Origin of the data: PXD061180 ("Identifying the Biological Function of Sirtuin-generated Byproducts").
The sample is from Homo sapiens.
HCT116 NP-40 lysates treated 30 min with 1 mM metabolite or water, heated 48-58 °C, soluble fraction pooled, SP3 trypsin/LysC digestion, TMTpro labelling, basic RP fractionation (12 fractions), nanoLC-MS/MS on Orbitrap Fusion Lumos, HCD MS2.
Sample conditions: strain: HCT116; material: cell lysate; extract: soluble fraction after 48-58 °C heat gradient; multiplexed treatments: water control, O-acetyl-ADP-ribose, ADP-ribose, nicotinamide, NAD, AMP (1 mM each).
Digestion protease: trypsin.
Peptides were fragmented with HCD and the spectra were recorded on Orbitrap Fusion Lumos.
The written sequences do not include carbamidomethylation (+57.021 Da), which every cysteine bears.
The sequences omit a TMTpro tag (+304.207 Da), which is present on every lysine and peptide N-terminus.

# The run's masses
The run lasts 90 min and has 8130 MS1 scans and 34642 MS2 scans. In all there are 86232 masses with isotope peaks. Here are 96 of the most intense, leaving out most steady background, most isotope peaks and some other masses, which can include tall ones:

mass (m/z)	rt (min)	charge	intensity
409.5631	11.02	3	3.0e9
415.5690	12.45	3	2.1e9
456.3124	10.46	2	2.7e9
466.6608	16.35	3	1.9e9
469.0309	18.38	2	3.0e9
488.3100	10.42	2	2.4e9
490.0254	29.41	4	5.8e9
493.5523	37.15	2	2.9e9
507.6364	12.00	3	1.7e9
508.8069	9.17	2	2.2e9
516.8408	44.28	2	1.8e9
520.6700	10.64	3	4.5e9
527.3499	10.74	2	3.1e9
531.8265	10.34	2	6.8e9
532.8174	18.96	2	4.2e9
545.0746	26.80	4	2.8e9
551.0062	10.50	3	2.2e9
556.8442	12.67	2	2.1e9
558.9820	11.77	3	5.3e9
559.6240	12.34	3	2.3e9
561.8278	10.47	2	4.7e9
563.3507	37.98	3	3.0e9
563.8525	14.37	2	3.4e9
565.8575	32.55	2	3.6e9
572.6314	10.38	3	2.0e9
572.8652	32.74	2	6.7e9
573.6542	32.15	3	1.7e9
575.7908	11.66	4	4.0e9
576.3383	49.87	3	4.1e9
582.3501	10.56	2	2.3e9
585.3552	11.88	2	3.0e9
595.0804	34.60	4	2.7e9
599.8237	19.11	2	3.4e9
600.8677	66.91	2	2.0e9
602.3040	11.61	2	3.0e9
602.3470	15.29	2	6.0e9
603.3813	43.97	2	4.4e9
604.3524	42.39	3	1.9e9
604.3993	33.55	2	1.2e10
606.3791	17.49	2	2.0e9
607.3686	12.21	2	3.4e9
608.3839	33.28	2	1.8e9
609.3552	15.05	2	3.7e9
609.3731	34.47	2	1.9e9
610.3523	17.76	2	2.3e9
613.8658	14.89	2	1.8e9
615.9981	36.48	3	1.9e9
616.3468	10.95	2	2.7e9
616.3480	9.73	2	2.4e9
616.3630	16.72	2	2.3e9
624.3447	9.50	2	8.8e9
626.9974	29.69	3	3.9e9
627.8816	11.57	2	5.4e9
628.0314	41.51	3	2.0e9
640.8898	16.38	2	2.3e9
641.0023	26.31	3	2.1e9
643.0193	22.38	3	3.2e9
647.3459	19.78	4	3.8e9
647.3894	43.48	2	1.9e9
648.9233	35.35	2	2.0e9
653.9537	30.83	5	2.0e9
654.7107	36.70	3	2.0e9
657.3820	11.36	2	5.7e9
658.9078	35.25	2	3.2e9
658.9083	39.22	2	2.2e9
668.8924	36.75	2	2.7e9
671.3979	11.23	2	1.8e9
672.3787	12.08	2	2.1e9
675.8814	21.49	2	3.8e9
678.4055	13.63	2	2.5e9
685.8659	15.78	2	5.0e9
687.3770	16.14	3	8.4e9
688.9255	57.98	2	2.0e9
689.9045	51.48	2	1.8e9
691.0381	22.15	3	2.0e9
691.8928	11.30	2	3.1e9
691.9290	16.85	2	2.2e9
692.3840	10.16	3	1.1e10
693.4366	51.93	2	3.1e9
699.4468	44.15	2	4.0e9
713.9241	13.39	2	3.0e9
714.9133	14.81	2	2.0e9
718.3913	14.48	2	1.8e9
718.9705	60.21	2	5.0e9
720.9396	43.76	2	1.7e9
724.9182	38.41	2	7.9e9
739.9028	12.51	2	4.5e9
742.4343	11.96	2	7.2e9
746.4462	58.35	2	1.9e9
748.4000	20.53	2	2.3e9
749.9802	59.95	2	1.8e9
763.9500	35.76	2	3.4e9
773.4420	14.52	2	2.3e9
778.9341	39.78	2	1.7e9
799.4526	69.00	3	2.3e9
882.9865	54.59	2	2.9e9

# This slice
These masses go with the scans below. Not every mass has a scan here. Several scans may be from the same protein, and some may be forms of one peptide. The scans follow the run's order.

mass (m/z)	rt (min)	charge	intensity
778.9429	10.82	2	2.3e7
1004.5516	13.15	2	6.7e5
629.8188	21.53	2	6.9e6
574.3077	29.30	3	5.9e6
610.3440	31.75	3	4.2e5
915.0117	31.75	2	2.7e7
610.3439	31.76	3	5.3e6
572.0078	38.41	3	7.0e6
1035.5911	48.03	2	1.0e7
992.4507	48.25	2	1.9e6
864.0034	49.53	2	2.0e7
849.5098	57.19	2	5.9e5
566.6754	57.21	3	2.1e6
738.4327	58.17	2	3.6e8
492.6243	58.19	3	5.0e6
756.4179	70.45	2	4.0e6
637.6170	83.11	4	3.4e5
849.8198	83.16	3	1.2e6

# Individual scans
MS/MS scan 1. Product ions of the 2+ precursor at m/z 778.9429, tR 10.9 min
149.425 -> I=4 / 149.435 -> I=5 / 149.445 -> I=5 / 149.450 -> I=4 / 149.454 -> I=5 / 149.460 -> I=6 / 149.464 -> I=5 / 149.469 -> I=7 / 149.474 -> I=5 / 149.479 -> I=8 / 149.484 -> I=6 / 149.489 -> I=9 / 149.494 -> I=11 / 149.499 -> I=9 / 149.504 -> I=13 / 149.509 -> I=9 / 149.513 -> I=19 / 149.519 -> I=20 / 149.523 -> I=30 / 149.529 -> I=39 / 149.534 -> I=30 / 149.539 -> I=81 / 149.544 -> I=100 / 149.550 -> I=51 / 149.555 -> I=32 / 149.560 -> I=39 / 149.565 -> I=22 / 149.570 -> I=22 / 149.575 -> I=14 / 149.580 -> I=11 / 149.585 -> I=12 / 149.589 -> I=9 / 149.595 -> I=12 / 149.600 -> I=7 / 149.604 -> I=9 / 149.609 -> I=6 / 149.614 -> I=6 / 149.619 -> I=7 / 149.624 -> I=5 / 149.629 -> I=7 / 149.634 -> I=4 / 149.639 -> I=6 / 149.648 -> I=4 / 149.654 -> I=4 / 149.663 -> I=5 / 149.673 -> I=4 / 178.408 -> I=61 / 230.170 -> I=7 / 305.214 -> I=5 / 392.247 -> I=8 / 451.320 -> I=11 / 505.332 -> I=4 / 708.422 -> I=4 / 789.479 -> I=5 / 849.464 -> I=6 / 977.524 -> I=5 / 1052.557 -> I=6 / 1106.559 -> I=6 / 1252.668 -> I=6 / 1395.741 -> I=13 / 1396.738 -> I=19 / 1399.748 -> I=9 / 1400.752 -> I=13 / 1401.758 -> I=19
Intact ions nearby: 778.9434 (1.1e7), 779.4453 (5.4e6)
Candidates: {"SISQEQEK": "good, 90%"}
Assignments:
| m/z | ion |
|---|---|
| 305.214 | whole tag |
| 392.247 | b1 |
| 451.320 | y1 |
| 505.332 | b2 |
| 708.422 | y3 |
| 849.464 | b5 |
| 977.524 | b6 |
| 1052.557 | y6 |
| 1106.559 | b7 |

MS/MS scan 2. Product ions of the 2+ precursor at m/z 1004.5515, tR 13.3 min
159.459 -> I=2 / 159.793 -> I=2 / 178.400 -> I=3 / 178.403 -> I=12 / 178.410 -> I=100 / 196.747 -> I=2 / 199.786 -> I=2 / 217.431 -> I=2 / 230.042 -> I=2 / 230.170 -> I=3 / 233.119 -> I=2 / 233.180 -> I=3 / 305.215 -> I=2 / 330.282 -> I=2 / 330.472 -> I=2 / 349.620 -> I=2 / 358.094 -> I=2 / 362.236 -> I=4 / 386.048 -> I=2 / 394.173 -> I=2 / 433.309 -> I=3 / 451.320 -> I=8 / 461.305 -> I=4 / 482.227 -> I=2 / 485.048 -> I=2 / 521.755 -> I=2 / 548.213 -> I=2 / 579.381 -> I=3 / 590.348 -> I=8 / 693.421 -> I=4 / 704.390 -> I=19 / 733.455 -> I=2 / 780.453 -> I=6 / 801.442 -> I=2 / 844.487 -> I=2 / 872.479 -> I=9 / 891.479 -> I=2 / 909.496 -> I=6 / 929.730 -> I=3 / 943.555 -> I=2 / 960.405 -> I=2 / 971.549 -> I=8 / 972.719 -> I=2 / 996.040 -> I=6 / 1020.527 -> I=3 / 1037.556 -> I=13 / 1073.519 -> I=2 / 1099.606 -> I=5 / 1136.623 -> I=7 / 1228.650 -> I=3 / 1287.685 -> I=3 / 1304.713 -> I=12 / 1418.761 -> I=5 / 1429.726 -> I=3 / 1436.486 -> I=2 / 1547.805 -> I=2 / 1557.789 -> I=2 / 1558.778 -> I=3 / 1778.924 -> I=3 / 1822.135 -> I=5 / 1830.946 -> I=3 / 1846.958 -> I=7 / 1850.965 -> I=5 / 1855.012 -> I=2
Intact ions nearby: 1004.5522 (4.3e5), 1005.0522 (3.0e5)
Candidates: {"GVENPAVQESNQK": "firm, 99%"}
Assignments:
| m/z | ion |
|---|---|
| 305.215 | whole tag |
| 362.236 | b1 |
| 433.309 | a2 |
| 451.320 | y1 |
| 461.305 | b2 |
| 579.381 | y2 |
| 590.348 | b3 |
| 693.421 | y3 |
| 704.390 | b4 |
| 780.453 | y4 |
| 801.442 | b5 |
| 844.487 | a6 |
| 872.479 | b6 |
| 891.479 | y5-18 |
| 909.496 | y5 |
| 943.555 | a7 |
| 971.549 | b7 |
| 996.040 | p-17^2+ |
| 1020.527 | y6-17 |
| 1037.556 | y6 |
| 1099.606 | b8 |
| 1136.623 | y7 |
| 1228.650 | b9 |
| 1287.685 | y9-17 |
| 1304.713 | y9 |
| 1418.761 | y10 |
| 1429.726 | b11 |
| 1547.805 | y11 |
| 1557.789 | b12 |

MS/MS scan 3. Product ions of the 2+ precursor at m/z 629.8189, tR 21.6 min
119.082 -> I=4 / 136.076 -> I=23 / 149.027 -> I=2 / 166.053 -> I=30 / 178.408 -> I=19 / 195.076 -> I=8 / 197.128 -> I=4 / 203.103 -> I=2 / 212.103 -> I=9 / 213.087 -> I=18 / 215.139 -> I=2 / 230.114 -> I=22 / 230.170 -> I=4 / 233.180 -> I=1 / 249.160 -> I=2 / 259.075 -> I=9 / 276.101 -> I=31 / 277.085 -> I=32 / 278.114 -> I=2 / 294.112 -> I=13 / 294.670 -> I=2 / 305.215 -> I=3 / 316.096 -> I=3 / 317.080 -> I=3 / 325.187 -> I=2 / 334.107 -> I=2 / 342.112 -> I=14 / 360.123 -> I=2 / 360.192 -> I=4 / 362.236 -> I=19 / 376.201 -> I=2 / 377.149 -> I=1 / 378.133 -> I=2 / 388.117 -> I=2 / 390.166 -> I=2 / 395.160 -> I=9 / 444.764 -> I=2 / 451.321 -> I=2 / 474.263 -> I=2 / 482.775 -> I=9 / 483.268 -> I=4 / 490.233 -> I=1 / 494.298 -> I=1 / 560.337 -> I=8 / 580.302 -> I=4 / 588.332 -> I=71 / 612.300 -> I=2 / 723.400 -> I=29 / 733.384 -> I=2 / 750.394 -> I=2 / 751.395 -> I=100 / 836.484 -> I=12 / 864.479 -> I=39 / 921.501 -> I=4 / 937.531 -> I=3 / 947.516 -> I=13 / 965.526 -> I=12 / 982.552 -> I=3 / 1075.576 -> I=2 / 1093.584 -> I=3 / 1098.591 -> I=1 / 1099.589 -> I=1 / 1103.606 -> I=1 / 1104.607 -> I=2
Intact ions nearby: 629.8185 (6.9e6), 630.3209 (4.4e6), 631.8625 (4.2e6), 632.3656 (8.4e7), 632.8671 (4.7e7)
Candidates: {"GPEYLTQM[Oxidation]": "firm, 99%"}
Assignments:
| m/z | ion |
|---|---|
| 136.076 | Imm-Y |
| 166.053 | y1 |
| 197.128 | LT-18 internal |
| 215.139 | LT internal |
| 230.114 | y2-64 |
| 276.101 | y2-18 |
| 277.085 | y2-17 |
| 294.112 | y2 |
| 305.215 | whole tag |
| 362.236 | b1 |
| 377.149 | y3-18 |
| 378.133 | y3-17 |
| 390.166 | PEY internal |
| 395.160 | y3 |
| 490.233 | y4-18 |
| 560.337 | a3 |
| 588.332 | b3 |
| 723.400 | a4 |
| 733.384 | b4-18 |
| 751.395 | b4 |
| 836.484 | a5 |
| 864.479 | b5 |
| 937.531 | a6 |
| 947.516 | b6-18 |
| 965.526 | b6 |
| 1075.576 | b7-18 |
| 1093.584 | b7 |

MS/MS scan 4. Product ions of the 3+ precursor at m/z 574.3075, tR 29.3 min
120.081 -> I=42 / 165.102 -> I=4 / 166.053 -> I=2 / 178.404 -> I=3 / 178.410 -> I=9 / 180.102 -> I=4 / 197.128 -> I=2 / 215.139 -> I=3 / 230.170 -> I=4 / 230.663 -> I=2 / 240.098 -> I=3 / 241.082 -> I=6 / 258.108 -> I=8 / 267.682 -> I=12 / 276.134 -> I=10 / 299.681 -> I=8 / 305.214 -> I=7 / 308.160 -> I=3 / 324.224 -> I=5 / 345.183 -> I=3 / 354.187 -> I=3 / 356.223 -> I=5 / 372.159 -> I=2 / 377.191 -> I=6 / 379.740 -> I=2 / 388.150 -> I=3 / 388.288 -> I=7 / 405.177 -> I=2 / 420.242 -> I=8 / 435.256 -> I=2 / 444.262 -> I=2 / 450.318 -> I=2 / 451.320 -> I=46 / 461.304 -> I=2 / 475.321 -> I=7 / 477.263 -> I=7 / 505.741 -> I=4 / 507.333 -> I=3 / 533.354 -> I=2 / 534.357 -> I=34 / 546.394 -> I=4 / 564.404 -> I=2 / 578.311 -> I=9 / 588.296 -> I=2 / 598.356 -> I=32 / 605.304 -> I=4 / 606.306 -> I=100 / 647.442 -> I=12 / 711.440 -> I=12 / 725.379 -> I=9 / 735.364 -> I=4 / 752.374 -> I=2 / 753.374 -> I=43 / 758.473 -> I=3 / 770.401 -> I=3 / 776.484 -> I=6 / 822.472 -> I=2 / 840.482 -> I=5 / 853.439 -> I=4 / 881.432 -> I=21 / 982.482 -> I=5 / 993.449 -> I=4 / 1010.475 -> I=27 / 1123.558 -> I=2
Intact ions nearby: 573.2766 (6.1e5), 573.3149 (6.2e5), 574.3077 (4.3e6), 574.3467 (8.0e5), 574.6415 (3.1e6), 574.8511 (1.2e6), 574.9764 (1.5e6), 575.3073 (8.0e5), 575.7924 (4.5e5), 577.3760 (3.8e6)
Candidates: {"DGEFQELM[Oxidation]K": "firm, 99%"}
Assignments:
| m/z | ion |
|---|---|
| 120.081 | Imm-F |
| 240.098 | QE-18 internal |
| 258.108 | QE internal |
| 267.682 | y2-64^2+ |
| 276.134 | FQ internal |
| 299.681 | y2^2+ |
| 305.214 | whole tag |
| 324.224 | y3-64^2+ |
| 356.223 | y3^2+ |
| 405.177 | EFQ internal |
| 420.242 | b1 |
| 451.320 | y1 |
| 477.263 | b2 |
| 534.357 | y2-64 |
| 578.311 | a3 |
| 588.296 | b3-18 |
| 598.356 | y2 |
| 606.306 | b3 |
| 647.442 | y3-64 |
| 711.440 | y3 |
| 725.379 | a4 |
| 735.364 | b4-18 |
| 753.374 | b4 |
| 776.484 | y4-64 |
| 822.472 | y4-18 |
| 840.482 | y4 |
| 853.439 | a5 |
| 881.432 | b5 |
| 982.482 | a6 |
| 993.449 | b6-17 |
| 1010.475 | b6 |
| 1123.558 | b7 |

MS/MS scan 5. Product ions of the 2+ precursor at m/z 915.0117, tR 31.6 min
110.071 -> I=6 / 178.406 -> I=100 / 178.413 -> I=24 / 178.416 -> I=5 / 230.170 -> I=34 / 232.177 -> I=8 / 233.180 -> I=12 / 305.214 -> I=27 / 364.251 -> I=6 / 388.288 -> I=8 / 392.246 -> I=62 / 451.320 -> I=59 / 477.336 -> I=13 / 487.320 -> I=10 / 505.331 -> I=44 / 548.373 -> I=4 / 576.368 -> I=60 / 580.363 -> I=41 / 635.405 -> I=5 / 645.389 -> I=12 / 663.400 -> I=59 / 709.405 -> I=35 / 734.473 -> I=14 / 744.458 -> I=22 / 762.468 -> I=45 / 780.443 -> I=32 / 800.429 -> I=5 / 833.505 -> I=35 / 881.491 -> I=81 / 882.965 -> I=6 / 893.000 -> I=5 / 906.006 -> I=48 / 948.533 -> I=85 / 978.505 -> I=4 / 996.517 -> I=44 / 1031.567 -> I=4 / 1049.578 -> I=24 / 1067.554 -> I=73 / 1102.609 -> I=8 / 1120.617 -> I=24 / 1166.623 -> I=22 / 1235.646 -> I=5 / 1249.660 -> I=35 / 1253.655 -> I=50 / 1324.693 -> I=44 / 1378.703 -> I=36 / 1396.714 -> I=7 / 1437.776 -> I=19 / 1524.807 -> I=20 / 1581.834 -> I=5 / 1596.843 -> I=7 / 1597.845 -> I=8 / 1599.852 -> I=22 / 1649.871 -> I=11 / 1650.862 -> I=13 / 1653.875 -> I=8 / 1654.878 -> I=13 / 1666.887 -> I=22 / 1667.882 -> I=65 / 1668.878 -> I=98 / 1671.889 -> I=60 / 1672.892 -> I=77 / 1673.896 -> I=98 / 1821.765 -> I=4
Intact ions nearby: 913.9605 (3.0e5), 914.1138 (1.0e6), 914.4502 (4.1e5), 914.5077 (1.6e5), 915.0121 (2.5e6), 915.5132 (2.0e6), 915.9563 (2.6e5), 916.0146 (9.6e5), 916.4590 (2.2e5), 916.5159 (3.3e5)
Candidates: {"SIASVADTAEEK": "firm, 99%"}
Assignments:
| m/z | ion |
|---|---|
| 305.214 | whole tag |
| 364.251 | a1 |
| 392.246 | b1 |
| 451.320 | y1 |
| 477.336 | a2 |
| 487.320 | b2-18 |
| 505.331 | b2 |
| 548.373 | a3 |
| 576.368 | b3 |
| 580.363 | y2 |
| 635.405 | a4 |
| 645.389 | b4-18 |
| 663.400 | b4 |
| 709.405 | y3 |
| 734.473 | a5 |
| 744.458 | b5-18 |
| 762.468 | b5 |
| 780.443 | y4 |
| 833.505 | b6 |
| 881.491 | y5 |
| 906.006 | p-18^2+ |
| 948.533 | b7 |
| 978.505 | y6-18 |
| 996.517 | y6 |
| 1031.567 | b8-18 |
| 1049.578 | b8 |
| 1067.554 | y7 |
| 1102.609 | b9-18 |
| 1120.617 | b9 |
| 1166.623 | y8 |
| 1235.646 | y9-18 |
| 1249.660 | b10 |
| 1253.655 | y9 |
| 1324.693 | y10 |
| 1378.703 | b11 |
| 1437.776 | y11 |

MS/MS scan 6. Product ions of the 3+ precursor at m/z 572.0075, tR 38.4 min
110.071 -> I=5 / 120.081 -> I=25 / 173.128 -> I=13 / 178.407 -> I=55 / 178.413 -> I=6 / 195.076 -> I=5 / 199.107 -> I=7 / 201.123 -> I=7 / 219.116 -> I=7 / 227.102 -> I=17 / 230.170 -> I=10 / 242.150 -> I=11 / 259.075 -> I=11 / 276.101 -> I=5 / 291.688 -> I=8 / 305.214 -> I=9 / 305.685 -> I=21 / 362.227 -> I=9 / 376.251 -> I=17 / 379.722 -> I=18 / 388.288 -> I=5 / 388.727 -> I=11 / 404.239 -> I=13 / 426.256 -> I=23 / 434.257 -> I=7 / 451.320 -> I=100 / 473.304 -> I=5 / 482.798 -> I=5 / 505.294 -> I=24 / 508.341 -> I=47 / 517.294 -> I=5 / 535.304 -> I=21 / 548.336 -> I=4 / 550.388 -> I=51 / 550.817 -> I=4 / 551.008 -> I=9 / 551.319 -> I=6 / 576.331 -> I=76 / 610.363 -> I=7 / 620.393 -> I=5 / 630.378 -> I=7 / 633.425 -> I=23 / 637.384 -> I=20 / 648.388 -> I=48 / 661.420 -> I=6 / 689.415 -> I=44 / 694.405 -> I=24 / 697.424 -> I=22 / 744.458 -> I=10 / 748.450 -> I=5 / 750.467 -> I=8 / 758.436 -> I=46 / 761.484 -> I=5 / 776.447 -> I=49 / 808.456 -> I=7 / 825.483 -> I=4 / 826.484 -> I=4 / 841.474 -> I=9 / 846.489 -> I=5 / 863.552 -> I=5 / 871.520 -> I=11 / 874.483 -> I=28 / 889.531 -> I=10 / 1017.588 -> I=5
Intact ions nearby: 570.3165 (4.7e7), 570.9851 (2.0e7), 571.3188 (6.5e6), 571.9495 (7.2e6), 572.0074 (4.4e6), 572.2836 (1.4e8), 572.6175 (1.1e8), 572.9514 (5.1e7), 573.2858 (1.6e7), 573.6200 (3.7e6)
Candidates: {"AEAISLQM[Oxidation]VK": "firm, 99%"}
Assignments:
| m/z | ion |
|---|---|
| 173.128 | IS-28 internal |
| 201.123 | IS internal |
| 242.150 | LQ internal |
| 276.101 | QM[Oxidation] internal |
| 305.214 | whole tag |
| 376.251 | b1 |
| 451.320 | y1 |
| 505.294 | b2 |
| 548.336 | a3 |
| 550.388 | y2 |
| 576.331 | b3 |
| 633.425 | y3-64 |
| 661.420 | a4 |
| 689.415 | b4 |
| 697.424 | y3 |
| 748.450 | a5 |
| 758.436 | b5-18 |
| 761.484 | y4-64 |
| 776.447 | b5 |
| 808.456 | y4-17 |
| 825.483 | y4 |
| 826.484 | y4 M+1 |
| 871.520 | b6-18 |
| 889.531 | b6 |
| 1017.588 | b7 |

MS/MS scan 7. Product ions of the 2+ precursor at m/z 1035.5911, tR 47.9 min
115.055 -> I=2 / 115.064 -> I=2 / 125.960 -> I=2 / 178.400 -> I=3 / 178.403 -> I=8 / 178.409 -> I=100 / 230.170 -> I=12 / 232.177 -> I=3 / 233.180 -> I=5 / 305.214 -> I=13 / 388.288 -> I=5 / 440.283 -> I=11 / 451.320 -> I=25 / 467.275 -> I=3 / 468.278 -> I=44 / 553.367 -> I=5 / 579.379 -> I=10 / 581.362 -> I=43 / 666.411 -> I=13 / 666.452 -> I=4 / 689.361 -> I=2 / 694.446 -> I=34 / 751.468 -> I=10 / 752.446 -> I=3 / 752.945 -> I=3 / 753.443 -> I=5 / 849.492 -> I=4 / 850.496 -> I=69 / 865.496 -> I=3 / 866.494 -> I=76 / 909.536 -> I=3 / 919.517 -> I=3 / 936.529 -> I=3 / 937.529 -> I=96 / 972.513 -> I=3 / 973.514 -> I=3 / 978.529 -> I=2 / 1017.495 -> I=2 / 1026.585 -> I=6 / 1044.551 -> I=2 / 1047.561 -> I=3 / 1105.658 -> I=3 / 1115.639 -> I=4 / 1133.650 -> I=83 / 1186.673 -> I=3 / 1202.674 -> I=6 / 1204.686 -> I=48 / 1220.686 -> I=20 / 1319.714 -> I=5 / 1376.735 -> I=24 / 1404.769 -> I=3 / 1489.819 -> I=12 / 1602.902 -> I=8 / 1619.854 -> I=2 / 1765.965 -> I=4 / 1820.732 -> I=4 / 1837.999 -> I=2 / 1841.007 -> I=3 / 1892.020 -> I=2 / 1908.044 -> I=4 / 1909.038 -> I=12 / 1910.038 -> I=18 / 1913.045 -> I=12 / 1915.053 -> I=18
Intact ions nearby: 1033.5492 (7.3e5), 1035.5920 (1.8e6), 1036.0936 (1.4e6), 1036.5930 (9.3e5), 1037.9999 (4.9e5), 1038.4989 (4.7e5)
Candidates: {"YLLGDAPVSPSSQK": "firm, 99%"}
Assignments:
| m/z | ion |
|---|---|
| 305.214 | whole tag |
| 440.283 | a1 |
| 451.320 | y1 |
| 468.278 | b1 |
| 553.367 | a2 |
| 579.379 | y2 |
| 581.362 | b2 |
| 666.411 | y3 |
| 666.452 | a3 |
| 694.446 | b3 |
| 751.468 | b4 |
| 753.443 | y4 |
| 850.496 | y5 |
| 866.494 | b5 |
| 909.536 | a6 |
| 919.517 | b6-18 |
| 937.529 | b6 |
| 1026.585 | p-18^2+ |
| 1105.658 | a8 |
| 1115.639 | b8-18 |
| 1133.650 | b8 |
| 1186.673 | y9-18 |
| 1202.674 | b9-18 |
| 1204.686 | y9 |
| 1220.686 | b9 |
| 1319.714 | y10 |
| 1376.735 | y11 |
| 1404.769 | b11 |
| 1489.819 | y12 |
| 1602.902 | y13 |
| 1619.854 | b13 |

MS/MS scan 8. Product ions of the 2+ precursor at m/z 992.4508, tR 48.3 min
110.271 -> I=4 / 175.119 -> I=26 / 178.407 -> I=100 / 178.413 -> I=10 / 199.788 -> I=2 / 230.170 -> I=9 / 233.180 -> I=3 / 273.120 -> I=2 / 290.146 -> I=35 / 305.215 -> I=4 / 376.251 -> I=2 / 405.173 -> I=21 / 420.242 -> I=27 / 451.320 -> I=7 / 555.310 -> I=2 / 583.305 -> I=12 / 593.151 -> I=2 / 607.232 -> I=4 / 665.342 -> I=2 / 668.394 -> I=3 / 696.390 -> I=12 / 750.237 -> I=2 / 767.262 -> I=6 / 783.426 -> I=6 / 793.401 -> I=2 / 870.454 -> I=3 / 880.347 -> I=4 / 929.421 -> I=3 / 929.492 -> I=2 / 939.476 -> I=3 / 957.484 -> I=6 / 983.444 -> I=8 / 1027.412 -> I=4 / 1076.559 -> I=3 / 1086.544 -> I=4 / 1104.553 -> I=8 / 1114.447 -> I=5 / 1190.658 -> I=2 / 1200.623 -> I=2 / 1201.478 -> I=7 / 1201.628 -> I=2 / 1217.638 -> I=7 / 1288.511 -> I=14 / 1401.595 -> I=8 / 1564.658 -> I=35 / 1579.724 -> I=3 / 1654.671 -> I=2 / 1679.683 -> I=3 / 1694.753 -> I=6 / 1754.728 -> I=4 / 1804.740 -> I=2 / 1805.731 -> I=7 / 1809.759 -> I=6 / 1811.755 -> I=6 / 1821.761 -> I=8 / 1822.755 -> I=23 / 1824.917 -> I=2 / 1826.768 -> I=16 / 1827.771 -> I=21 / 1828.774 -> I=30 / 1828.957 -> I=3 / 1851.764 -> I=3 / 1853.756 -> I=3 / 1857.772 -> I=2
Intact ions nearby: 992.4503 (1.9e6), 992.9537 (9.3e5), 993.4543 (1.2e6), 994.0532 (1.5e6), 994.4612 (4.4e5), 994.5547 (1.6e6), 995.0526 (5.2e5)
Candidates: {"DYLSSSFLCSDDDR": "firm, 99%"}
Assignments:
| m/z | ion |
|---|---|
| 175.119 | y1 |
| 273.120 | y2-17 |
| 290.146 | y2 |
| 305.215 | whole tag |
| 405.173 | y3 |
| 420.242 | b1 |
| 555.310 | a2 |
| 583.305 | b2 |
| 607.232 | y5 |
| 668.394 | a3 |
| 696.390 | b3 |
| 750.237 | y6-17 |
| 767.262 | y6 |
| 783.426 | b4 |
| 870.454 | b5 |
| 880.347 | y7 |
| 929.492 | a6 |
| 939.476 | b6-18 |
| 957.484 | b6 |
| 983.444 | p-18^2+ |
| 1027.412 | y8 |
| 1076.559 | a7 |
| 1086.544 | b7-18 |
| 1104.553 | b7 |
| 1114.447 | y9 |
| 1201.478 | y10 |
| 1217.638 | b8 |
| 1288.511 | y11 |
| 1401.595 | y12 |
| 1564.658 | y13 |
| 1579.724 | b11 |
| 1694.753 | b12 |

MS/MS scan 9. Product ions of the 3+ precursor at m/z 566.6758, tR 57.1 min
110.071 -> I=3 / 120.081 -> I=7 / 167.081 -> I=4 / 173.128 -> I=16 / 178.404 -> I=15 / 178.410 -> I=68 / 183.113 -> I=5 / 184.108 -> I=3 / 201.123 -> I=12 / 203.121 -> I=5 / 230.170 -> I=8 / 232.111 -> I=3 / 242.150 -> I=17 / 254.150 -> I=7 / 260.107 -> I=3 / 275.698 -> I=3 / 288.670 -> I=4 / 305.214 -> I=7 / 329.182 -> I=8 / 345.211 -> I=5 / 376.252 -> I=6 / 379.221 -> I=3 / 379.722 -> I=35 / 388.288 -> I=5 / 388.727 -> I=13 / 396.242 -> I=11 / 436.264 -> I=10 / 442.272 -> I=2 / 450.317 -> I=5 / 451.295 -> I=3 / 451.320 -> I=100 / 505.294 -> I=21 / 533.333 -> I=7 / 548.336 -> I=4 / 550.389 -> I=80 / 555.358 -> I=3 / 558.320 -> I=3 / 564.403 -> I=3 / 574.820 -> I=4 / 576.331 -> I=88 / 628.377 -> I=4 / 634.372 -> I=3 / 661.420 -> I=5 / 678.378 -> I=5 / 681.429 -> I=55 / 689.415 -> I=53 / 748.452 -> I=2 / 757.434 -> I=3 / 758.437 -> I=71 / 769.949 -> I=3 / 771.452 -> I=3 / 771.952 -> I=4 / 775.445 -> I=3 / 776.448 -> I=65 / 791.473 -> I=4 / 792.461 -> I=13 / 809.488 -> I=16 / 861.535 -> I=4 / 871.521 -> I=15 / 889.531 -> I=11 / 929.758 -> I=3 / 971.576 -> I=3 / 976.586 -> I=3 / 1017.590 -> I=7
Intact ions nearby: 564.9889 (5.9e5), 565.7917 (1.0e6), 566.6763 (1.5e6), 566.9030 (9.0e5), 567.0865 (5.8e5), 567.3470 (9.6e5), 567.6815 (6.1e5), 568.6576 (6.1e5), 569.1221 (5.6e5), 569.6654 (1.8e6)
Against scan 6, the neutral mass is about 16.00 Da lighter. The peaks in common include scan 6's b2, b3, b4, b5, b6, b7, y1 and y2. Moved by the same mass: that scan's y3 to 681.429, y4 to 809.488.
Candidates: {"AEAISLQMVK": "firm, 99%"}
Assignments:
| m/z | ion |
|---|---|
| 173.128 | IS-28 internal |
| 183.113 | IS-18 internal |
| 201.123 | IS internal |
| 232.111 | QM-28 internal |
| 242.150 | LQ internal |
| 260.107 | QM internal |
| 275.698 | y2^2+ |
| 305.214 | whole tag |
| 329.182 | SLQ internal |
| 376.252 | b1 |
| 451.320 | y1 |
| 505.294 | b2 |
| 548.336 | a3 |
| 550.389 | y2 |
| 558.320 | b3-18 |
| 576.331 | b3 |
| 661.420 | a4 |
| 681.429 | y3 |
| 689.415 | b4 |
| 748.452 | a5 |
| 758.437 | b5-18 |
| 776.448 | b5 |
| 791.473 | y4-18 |
| 792.461 | y4-17 |
| 809.488 | y4 |
| 861.535 | a6 |
| 871.521 | b6-18 |
| 889.531 | b6 |
| 1017.590 | b7 |

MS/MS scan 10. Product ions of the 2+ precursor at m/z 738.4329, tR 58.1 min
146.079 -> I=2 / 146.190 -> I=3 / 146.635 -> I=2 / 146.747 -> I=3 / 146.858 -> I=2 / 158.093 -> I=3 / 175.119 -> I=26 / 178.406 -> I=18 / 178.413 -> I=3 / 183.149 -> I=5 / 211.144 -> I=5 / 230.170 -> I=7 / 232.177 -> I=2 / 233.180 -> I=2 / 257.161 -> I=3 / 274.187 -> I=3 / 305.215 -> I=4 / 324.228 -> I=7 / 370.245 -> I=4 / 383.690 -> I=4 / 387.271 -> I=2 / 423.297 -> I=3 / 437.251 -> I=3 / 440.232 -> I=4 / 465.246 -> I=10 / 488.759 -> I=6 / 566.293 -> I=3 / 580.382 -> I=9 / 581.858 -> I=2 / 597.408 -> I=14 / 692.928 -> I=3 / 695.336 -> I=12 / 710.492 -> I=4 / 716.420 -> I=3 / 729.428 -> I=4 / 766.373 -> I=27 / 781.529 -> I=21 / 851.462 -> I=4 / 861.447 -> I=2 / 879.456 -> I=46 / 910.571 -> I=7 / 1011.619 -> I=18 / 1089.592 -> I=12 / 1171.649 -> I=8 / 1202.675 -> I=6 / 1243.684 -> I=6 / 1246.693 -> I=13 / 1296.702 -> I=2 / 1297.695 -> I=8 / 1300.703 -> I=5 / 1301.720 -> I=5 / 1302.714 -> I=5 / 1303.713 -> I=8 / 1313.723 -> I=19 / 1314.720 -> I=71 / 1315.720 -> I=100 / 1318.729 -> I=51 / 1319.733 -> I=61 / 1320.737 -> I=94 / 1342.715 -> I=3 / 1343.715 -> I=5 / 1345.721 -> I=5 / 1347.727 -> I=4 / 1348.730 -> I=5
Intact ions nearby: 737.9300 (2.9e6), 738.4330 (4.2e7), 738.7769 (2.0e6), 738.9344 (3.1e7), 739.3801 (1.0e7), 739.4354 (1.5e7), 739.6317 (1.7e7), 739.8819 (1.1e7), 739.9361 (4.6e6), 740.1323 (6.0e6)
Candidates: {"CTEALPLLVR": "firm, 99%"}
Assignments:
| m/z | ion |
|---|---|
| 158.093 | y1-17 |
| 175.119 | y1 |
| 257.161 | y2-17 |
| 274.187 | y2 |
| 305.215 | whole tag |
| 324.228 | LPL internal |
| 370.245 | y3-17 |
| 387.271 | y3 |
| 423.297 | PLLV internal |
| 437.251 | a1 |
| 465.246 | b1 |
| 566.293 | b2 |
| 580.382 | y5-17 |
| 597.408 | y5 |
| 695.336 | b3 |
| 710.492 | y6 |
| 729.428 | p-18^2+ |
| 766.373 | b4 |
| 781.529 | y7 |
| 851.462 | a5 |
| 861.447 | b5-18 |
| 879.456 | b5 |
| 910.571 | y8 |
| 1011.619 | y9 |
| 1089.592 | b7 |
| 1202.675 | b8 |

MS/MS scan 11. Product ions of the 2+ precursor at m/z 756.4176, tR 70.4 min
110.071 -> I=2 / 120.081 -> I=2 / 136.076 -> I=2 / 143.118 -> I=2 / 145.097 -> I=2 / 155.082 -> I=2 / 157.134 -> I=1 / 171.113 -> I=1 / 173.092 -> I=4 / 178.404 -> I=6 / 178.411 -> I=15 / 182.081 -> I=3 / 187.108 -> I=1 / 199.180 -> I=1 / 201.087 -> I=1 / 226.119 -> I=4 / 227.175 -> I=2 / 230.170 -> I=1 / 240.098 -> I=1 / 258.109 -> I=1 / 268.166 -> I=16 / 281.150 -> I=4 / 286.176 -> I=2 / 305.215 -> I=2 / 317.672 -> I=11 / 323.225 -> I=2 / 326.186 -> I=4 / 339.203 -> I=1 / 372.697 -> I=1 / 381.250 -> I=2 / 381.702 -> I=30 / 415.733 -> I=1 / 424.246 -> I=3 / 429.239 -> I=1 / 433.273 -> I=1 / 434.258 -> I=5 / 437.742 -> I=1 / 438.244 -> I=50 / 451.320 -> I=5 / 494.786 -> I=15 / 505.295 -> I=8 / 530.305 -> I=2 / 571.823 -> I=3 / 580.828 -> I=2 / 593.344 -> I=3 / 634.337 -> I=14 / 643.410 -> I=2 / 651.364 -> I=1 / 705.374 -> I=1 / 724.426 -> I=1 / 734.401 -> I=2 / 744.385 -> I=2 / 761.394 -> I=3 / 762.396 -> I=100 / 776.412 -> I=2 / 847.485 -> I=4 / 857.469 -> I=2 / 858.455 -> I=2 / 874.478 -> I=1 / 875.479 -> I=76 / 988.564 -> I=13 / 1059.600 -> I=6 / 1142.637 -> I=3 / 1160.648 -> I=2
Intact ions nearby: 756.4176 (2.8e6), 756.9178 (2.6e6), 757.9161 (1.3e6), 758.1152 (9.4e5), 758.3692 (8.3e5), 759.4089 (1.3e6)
Candidates: {"EAEQILATAVY": "firm, 99%"}
Assignments:
| m/z | ion |
|---|---|
| 136.076 | Imm-Y |
| 143.118 | AV-28 internal |
| 145.097 | AT-28 internal |
| 155.082 | AT-18 internal |
| 171.113 | AV internal |
| 173.092 | AT internal |
| 182.081 | y1 |
| 199.180 | IL-28 internal |
| 201.087 | AE internal |
| 227.175 | IL internal |
| 240.098 | EQ-18 internal |
| 258.109 | EQ internal |
| 268.166 | LAT-18 internal |
| 281.150 | y2 |
| 286.176 | LAT internal |
| 305.215 | whole tag |
| 434.258 | b1 |
| 505.295 | b2 |
| 634.337 | b3 |
| 734.401 | a4 |
| 744.385 | b4-18 |
| 762.396 | b4 |
| 847.485 | a5 |
| 857.469 | b5-18 |
| 858.455 | b5-17 |
| 875.479 | b5 |
| 988.564 | b6 |
| 1059.600 | b7 |
| 1142.637 | b8-18 |
| 1160.648 | b8 |

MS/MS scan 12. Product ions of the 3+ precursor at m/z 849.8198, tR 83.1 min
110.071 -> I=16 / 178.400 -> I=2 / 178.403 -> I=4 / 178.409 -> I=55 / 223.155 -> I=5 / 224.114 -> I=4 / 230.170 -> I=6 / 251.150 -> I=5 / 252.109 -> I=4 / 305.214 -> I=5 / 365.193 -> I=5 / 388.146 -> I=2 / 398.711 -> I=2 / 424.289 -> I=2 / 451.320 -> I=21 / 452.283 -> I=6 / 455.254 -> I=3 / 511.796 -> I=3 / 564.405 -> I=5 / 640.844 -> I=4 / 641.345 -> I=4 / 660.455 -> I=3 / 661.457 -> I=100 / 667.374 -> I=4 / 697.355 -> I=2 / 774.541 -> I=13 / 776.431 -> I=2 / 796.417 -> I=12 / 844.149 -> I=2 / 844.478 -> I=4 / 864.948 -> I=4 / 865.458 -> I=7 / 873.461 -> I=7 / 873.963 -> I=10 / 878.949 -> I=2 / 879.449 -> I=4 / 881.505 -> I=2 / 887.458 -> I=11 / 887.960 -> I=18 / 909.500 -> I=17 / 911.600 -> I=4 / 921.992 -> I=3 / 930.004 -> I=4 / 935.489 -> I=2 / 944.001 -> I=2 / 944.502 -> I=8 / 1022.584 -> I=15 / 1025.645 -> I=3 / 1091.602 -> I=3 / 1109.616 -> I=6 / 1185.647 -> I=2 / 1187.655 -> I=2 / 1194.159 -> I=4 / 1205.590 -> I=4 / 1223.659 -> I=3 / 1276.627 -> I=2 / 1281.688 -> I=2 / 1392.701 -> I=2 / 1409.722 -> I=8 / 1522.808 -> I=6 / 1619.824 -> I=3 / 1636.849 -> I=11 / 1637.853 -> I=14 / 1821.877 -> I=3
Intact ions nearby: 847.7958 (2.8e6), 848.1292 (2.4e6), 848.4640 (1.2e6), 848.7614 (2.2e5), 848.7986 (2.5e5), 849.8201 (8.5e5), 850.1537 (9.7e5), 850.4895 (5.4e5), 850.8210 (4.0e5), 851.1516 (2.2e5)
Candidates: {"FSQELLSNGELNHLPLK": "firm, 99%"}
Assignments:
| m/z | ion |
|---|---|
| 110.071 | Imm-H |
| 223.155 | HL-28 internal |
| 224.114 | NH-28 internal |
| 251.150 | HL internal |
| 252.109 | NH internal |
| 305.214 | whole tag |
| 365.193 | LNH internal |
| 388.146 | SNGE internal |
| 424.289 | a1 |
| 451.320 | y1 |
| 452.283 | b1 |
| 564.405 | y2 |
| 661.457 | y3 |
| 667.374 | b3 |
| 774.541 | y4 |
| 796.417 | b4 |
| 844.149 | p-17^3+ |
| 844.478 | p-17^3+ M+1 |
| 878.949 | b13-17^2+ |
| 879.449 | b13-17^2+ M+1 |
| 881.505 | a5 |
| 887.458 | b13^2+ |
| 887.960 | b13^2+ M+1 |
| 909.500 | b5 |
| 911.600 | y5 |
| 935.489 | b14-17^2+ |
| 944.001 | b14^2+ |
| 1022.584 | b6 |
| 1025.645 | y6 |
| 1091.602 | b7-18 |
| 1109.616 | b7 |
| 1223.659 | b8 |
| 1392.701 | b10-17 |
| 1409.722 | b10 |
| 1522.808 | b11 |
| 1619.824 | b12-17 |
| 1636.849 | b12 |
| 1637.853 | b12 M+1 |

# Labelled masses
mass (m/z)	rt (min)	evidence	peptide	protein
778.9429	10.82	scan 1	SISQEQEK	TBC1D15
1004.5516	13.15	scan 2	GVENPAVQESNQK	MASTL
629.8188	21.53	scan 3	GPEYLTQM[Oxidation]	IPO5
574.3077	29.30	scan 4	DGEFQELM[Oxidation]K	MED4
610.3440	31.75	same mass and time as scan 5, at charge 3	SIASVADTAEEK	IPO5
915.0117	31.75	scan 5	SIASVADTAEEK	IPO5
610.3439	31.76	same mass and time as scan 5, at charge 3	SIASVADTAEEK	IPO5
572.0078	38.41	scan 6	AEAISLQM[Oxidation]VK	TBC1D15
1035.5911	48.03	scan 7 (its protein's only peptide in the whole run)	YLLGDAPVSPSSQK	TERF2IP (rests on one peptide)
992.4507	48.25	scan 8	DYLSSSFLCSDDDR	MASTL
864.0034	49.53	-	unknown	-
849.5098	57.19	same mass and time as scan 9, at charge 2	AEAISLQMVK	TBC1D15
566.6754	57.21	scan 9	AEAISLQMVK	TBC1D15
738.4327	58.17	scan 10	CTEALPLLVR	IPO5
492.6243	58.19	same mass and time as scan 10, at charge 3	CTEALPLLVR	IPO5
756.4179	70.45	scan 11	EAEQILATAVY	MED4
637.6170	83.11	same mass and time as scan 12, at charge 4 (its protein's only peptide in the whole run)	FSQELLSNGELNHLPLK	UBTF (rests on one peptide)
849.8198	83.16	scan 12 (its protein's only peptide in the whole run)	FSQELLSNGELNHLPLK	UBTF (rests on one peptide)

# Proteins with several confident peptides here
- Scans 1, 6 and 9: 2 peptides of TBC1 domain family member 15 (TBC1D15, Q8TC07). These scans cover residues 392-399 and 607-616 of its 691 residues.
- Scans 2 and 8: 2 peptides of Serine/threonine-protein kinase greatwall (MASTL, Q96GX5). These scans cover residues 547-560 and 622-634 of its 879 residues.
- Scans 3, 5 and 10: 3 peptides of Importin-5 (IPO5, O00410). These scans cover residues 515-526, 738-745 and 944-953 of its 1097 residues.
- Scans 4 and 11: 2 peptides of Mediator of RNA polymerase II transcription subunit 4 (MED4, Q9NPJ6). These scans cover residues 73-81 and 116-126 of its 270 residues.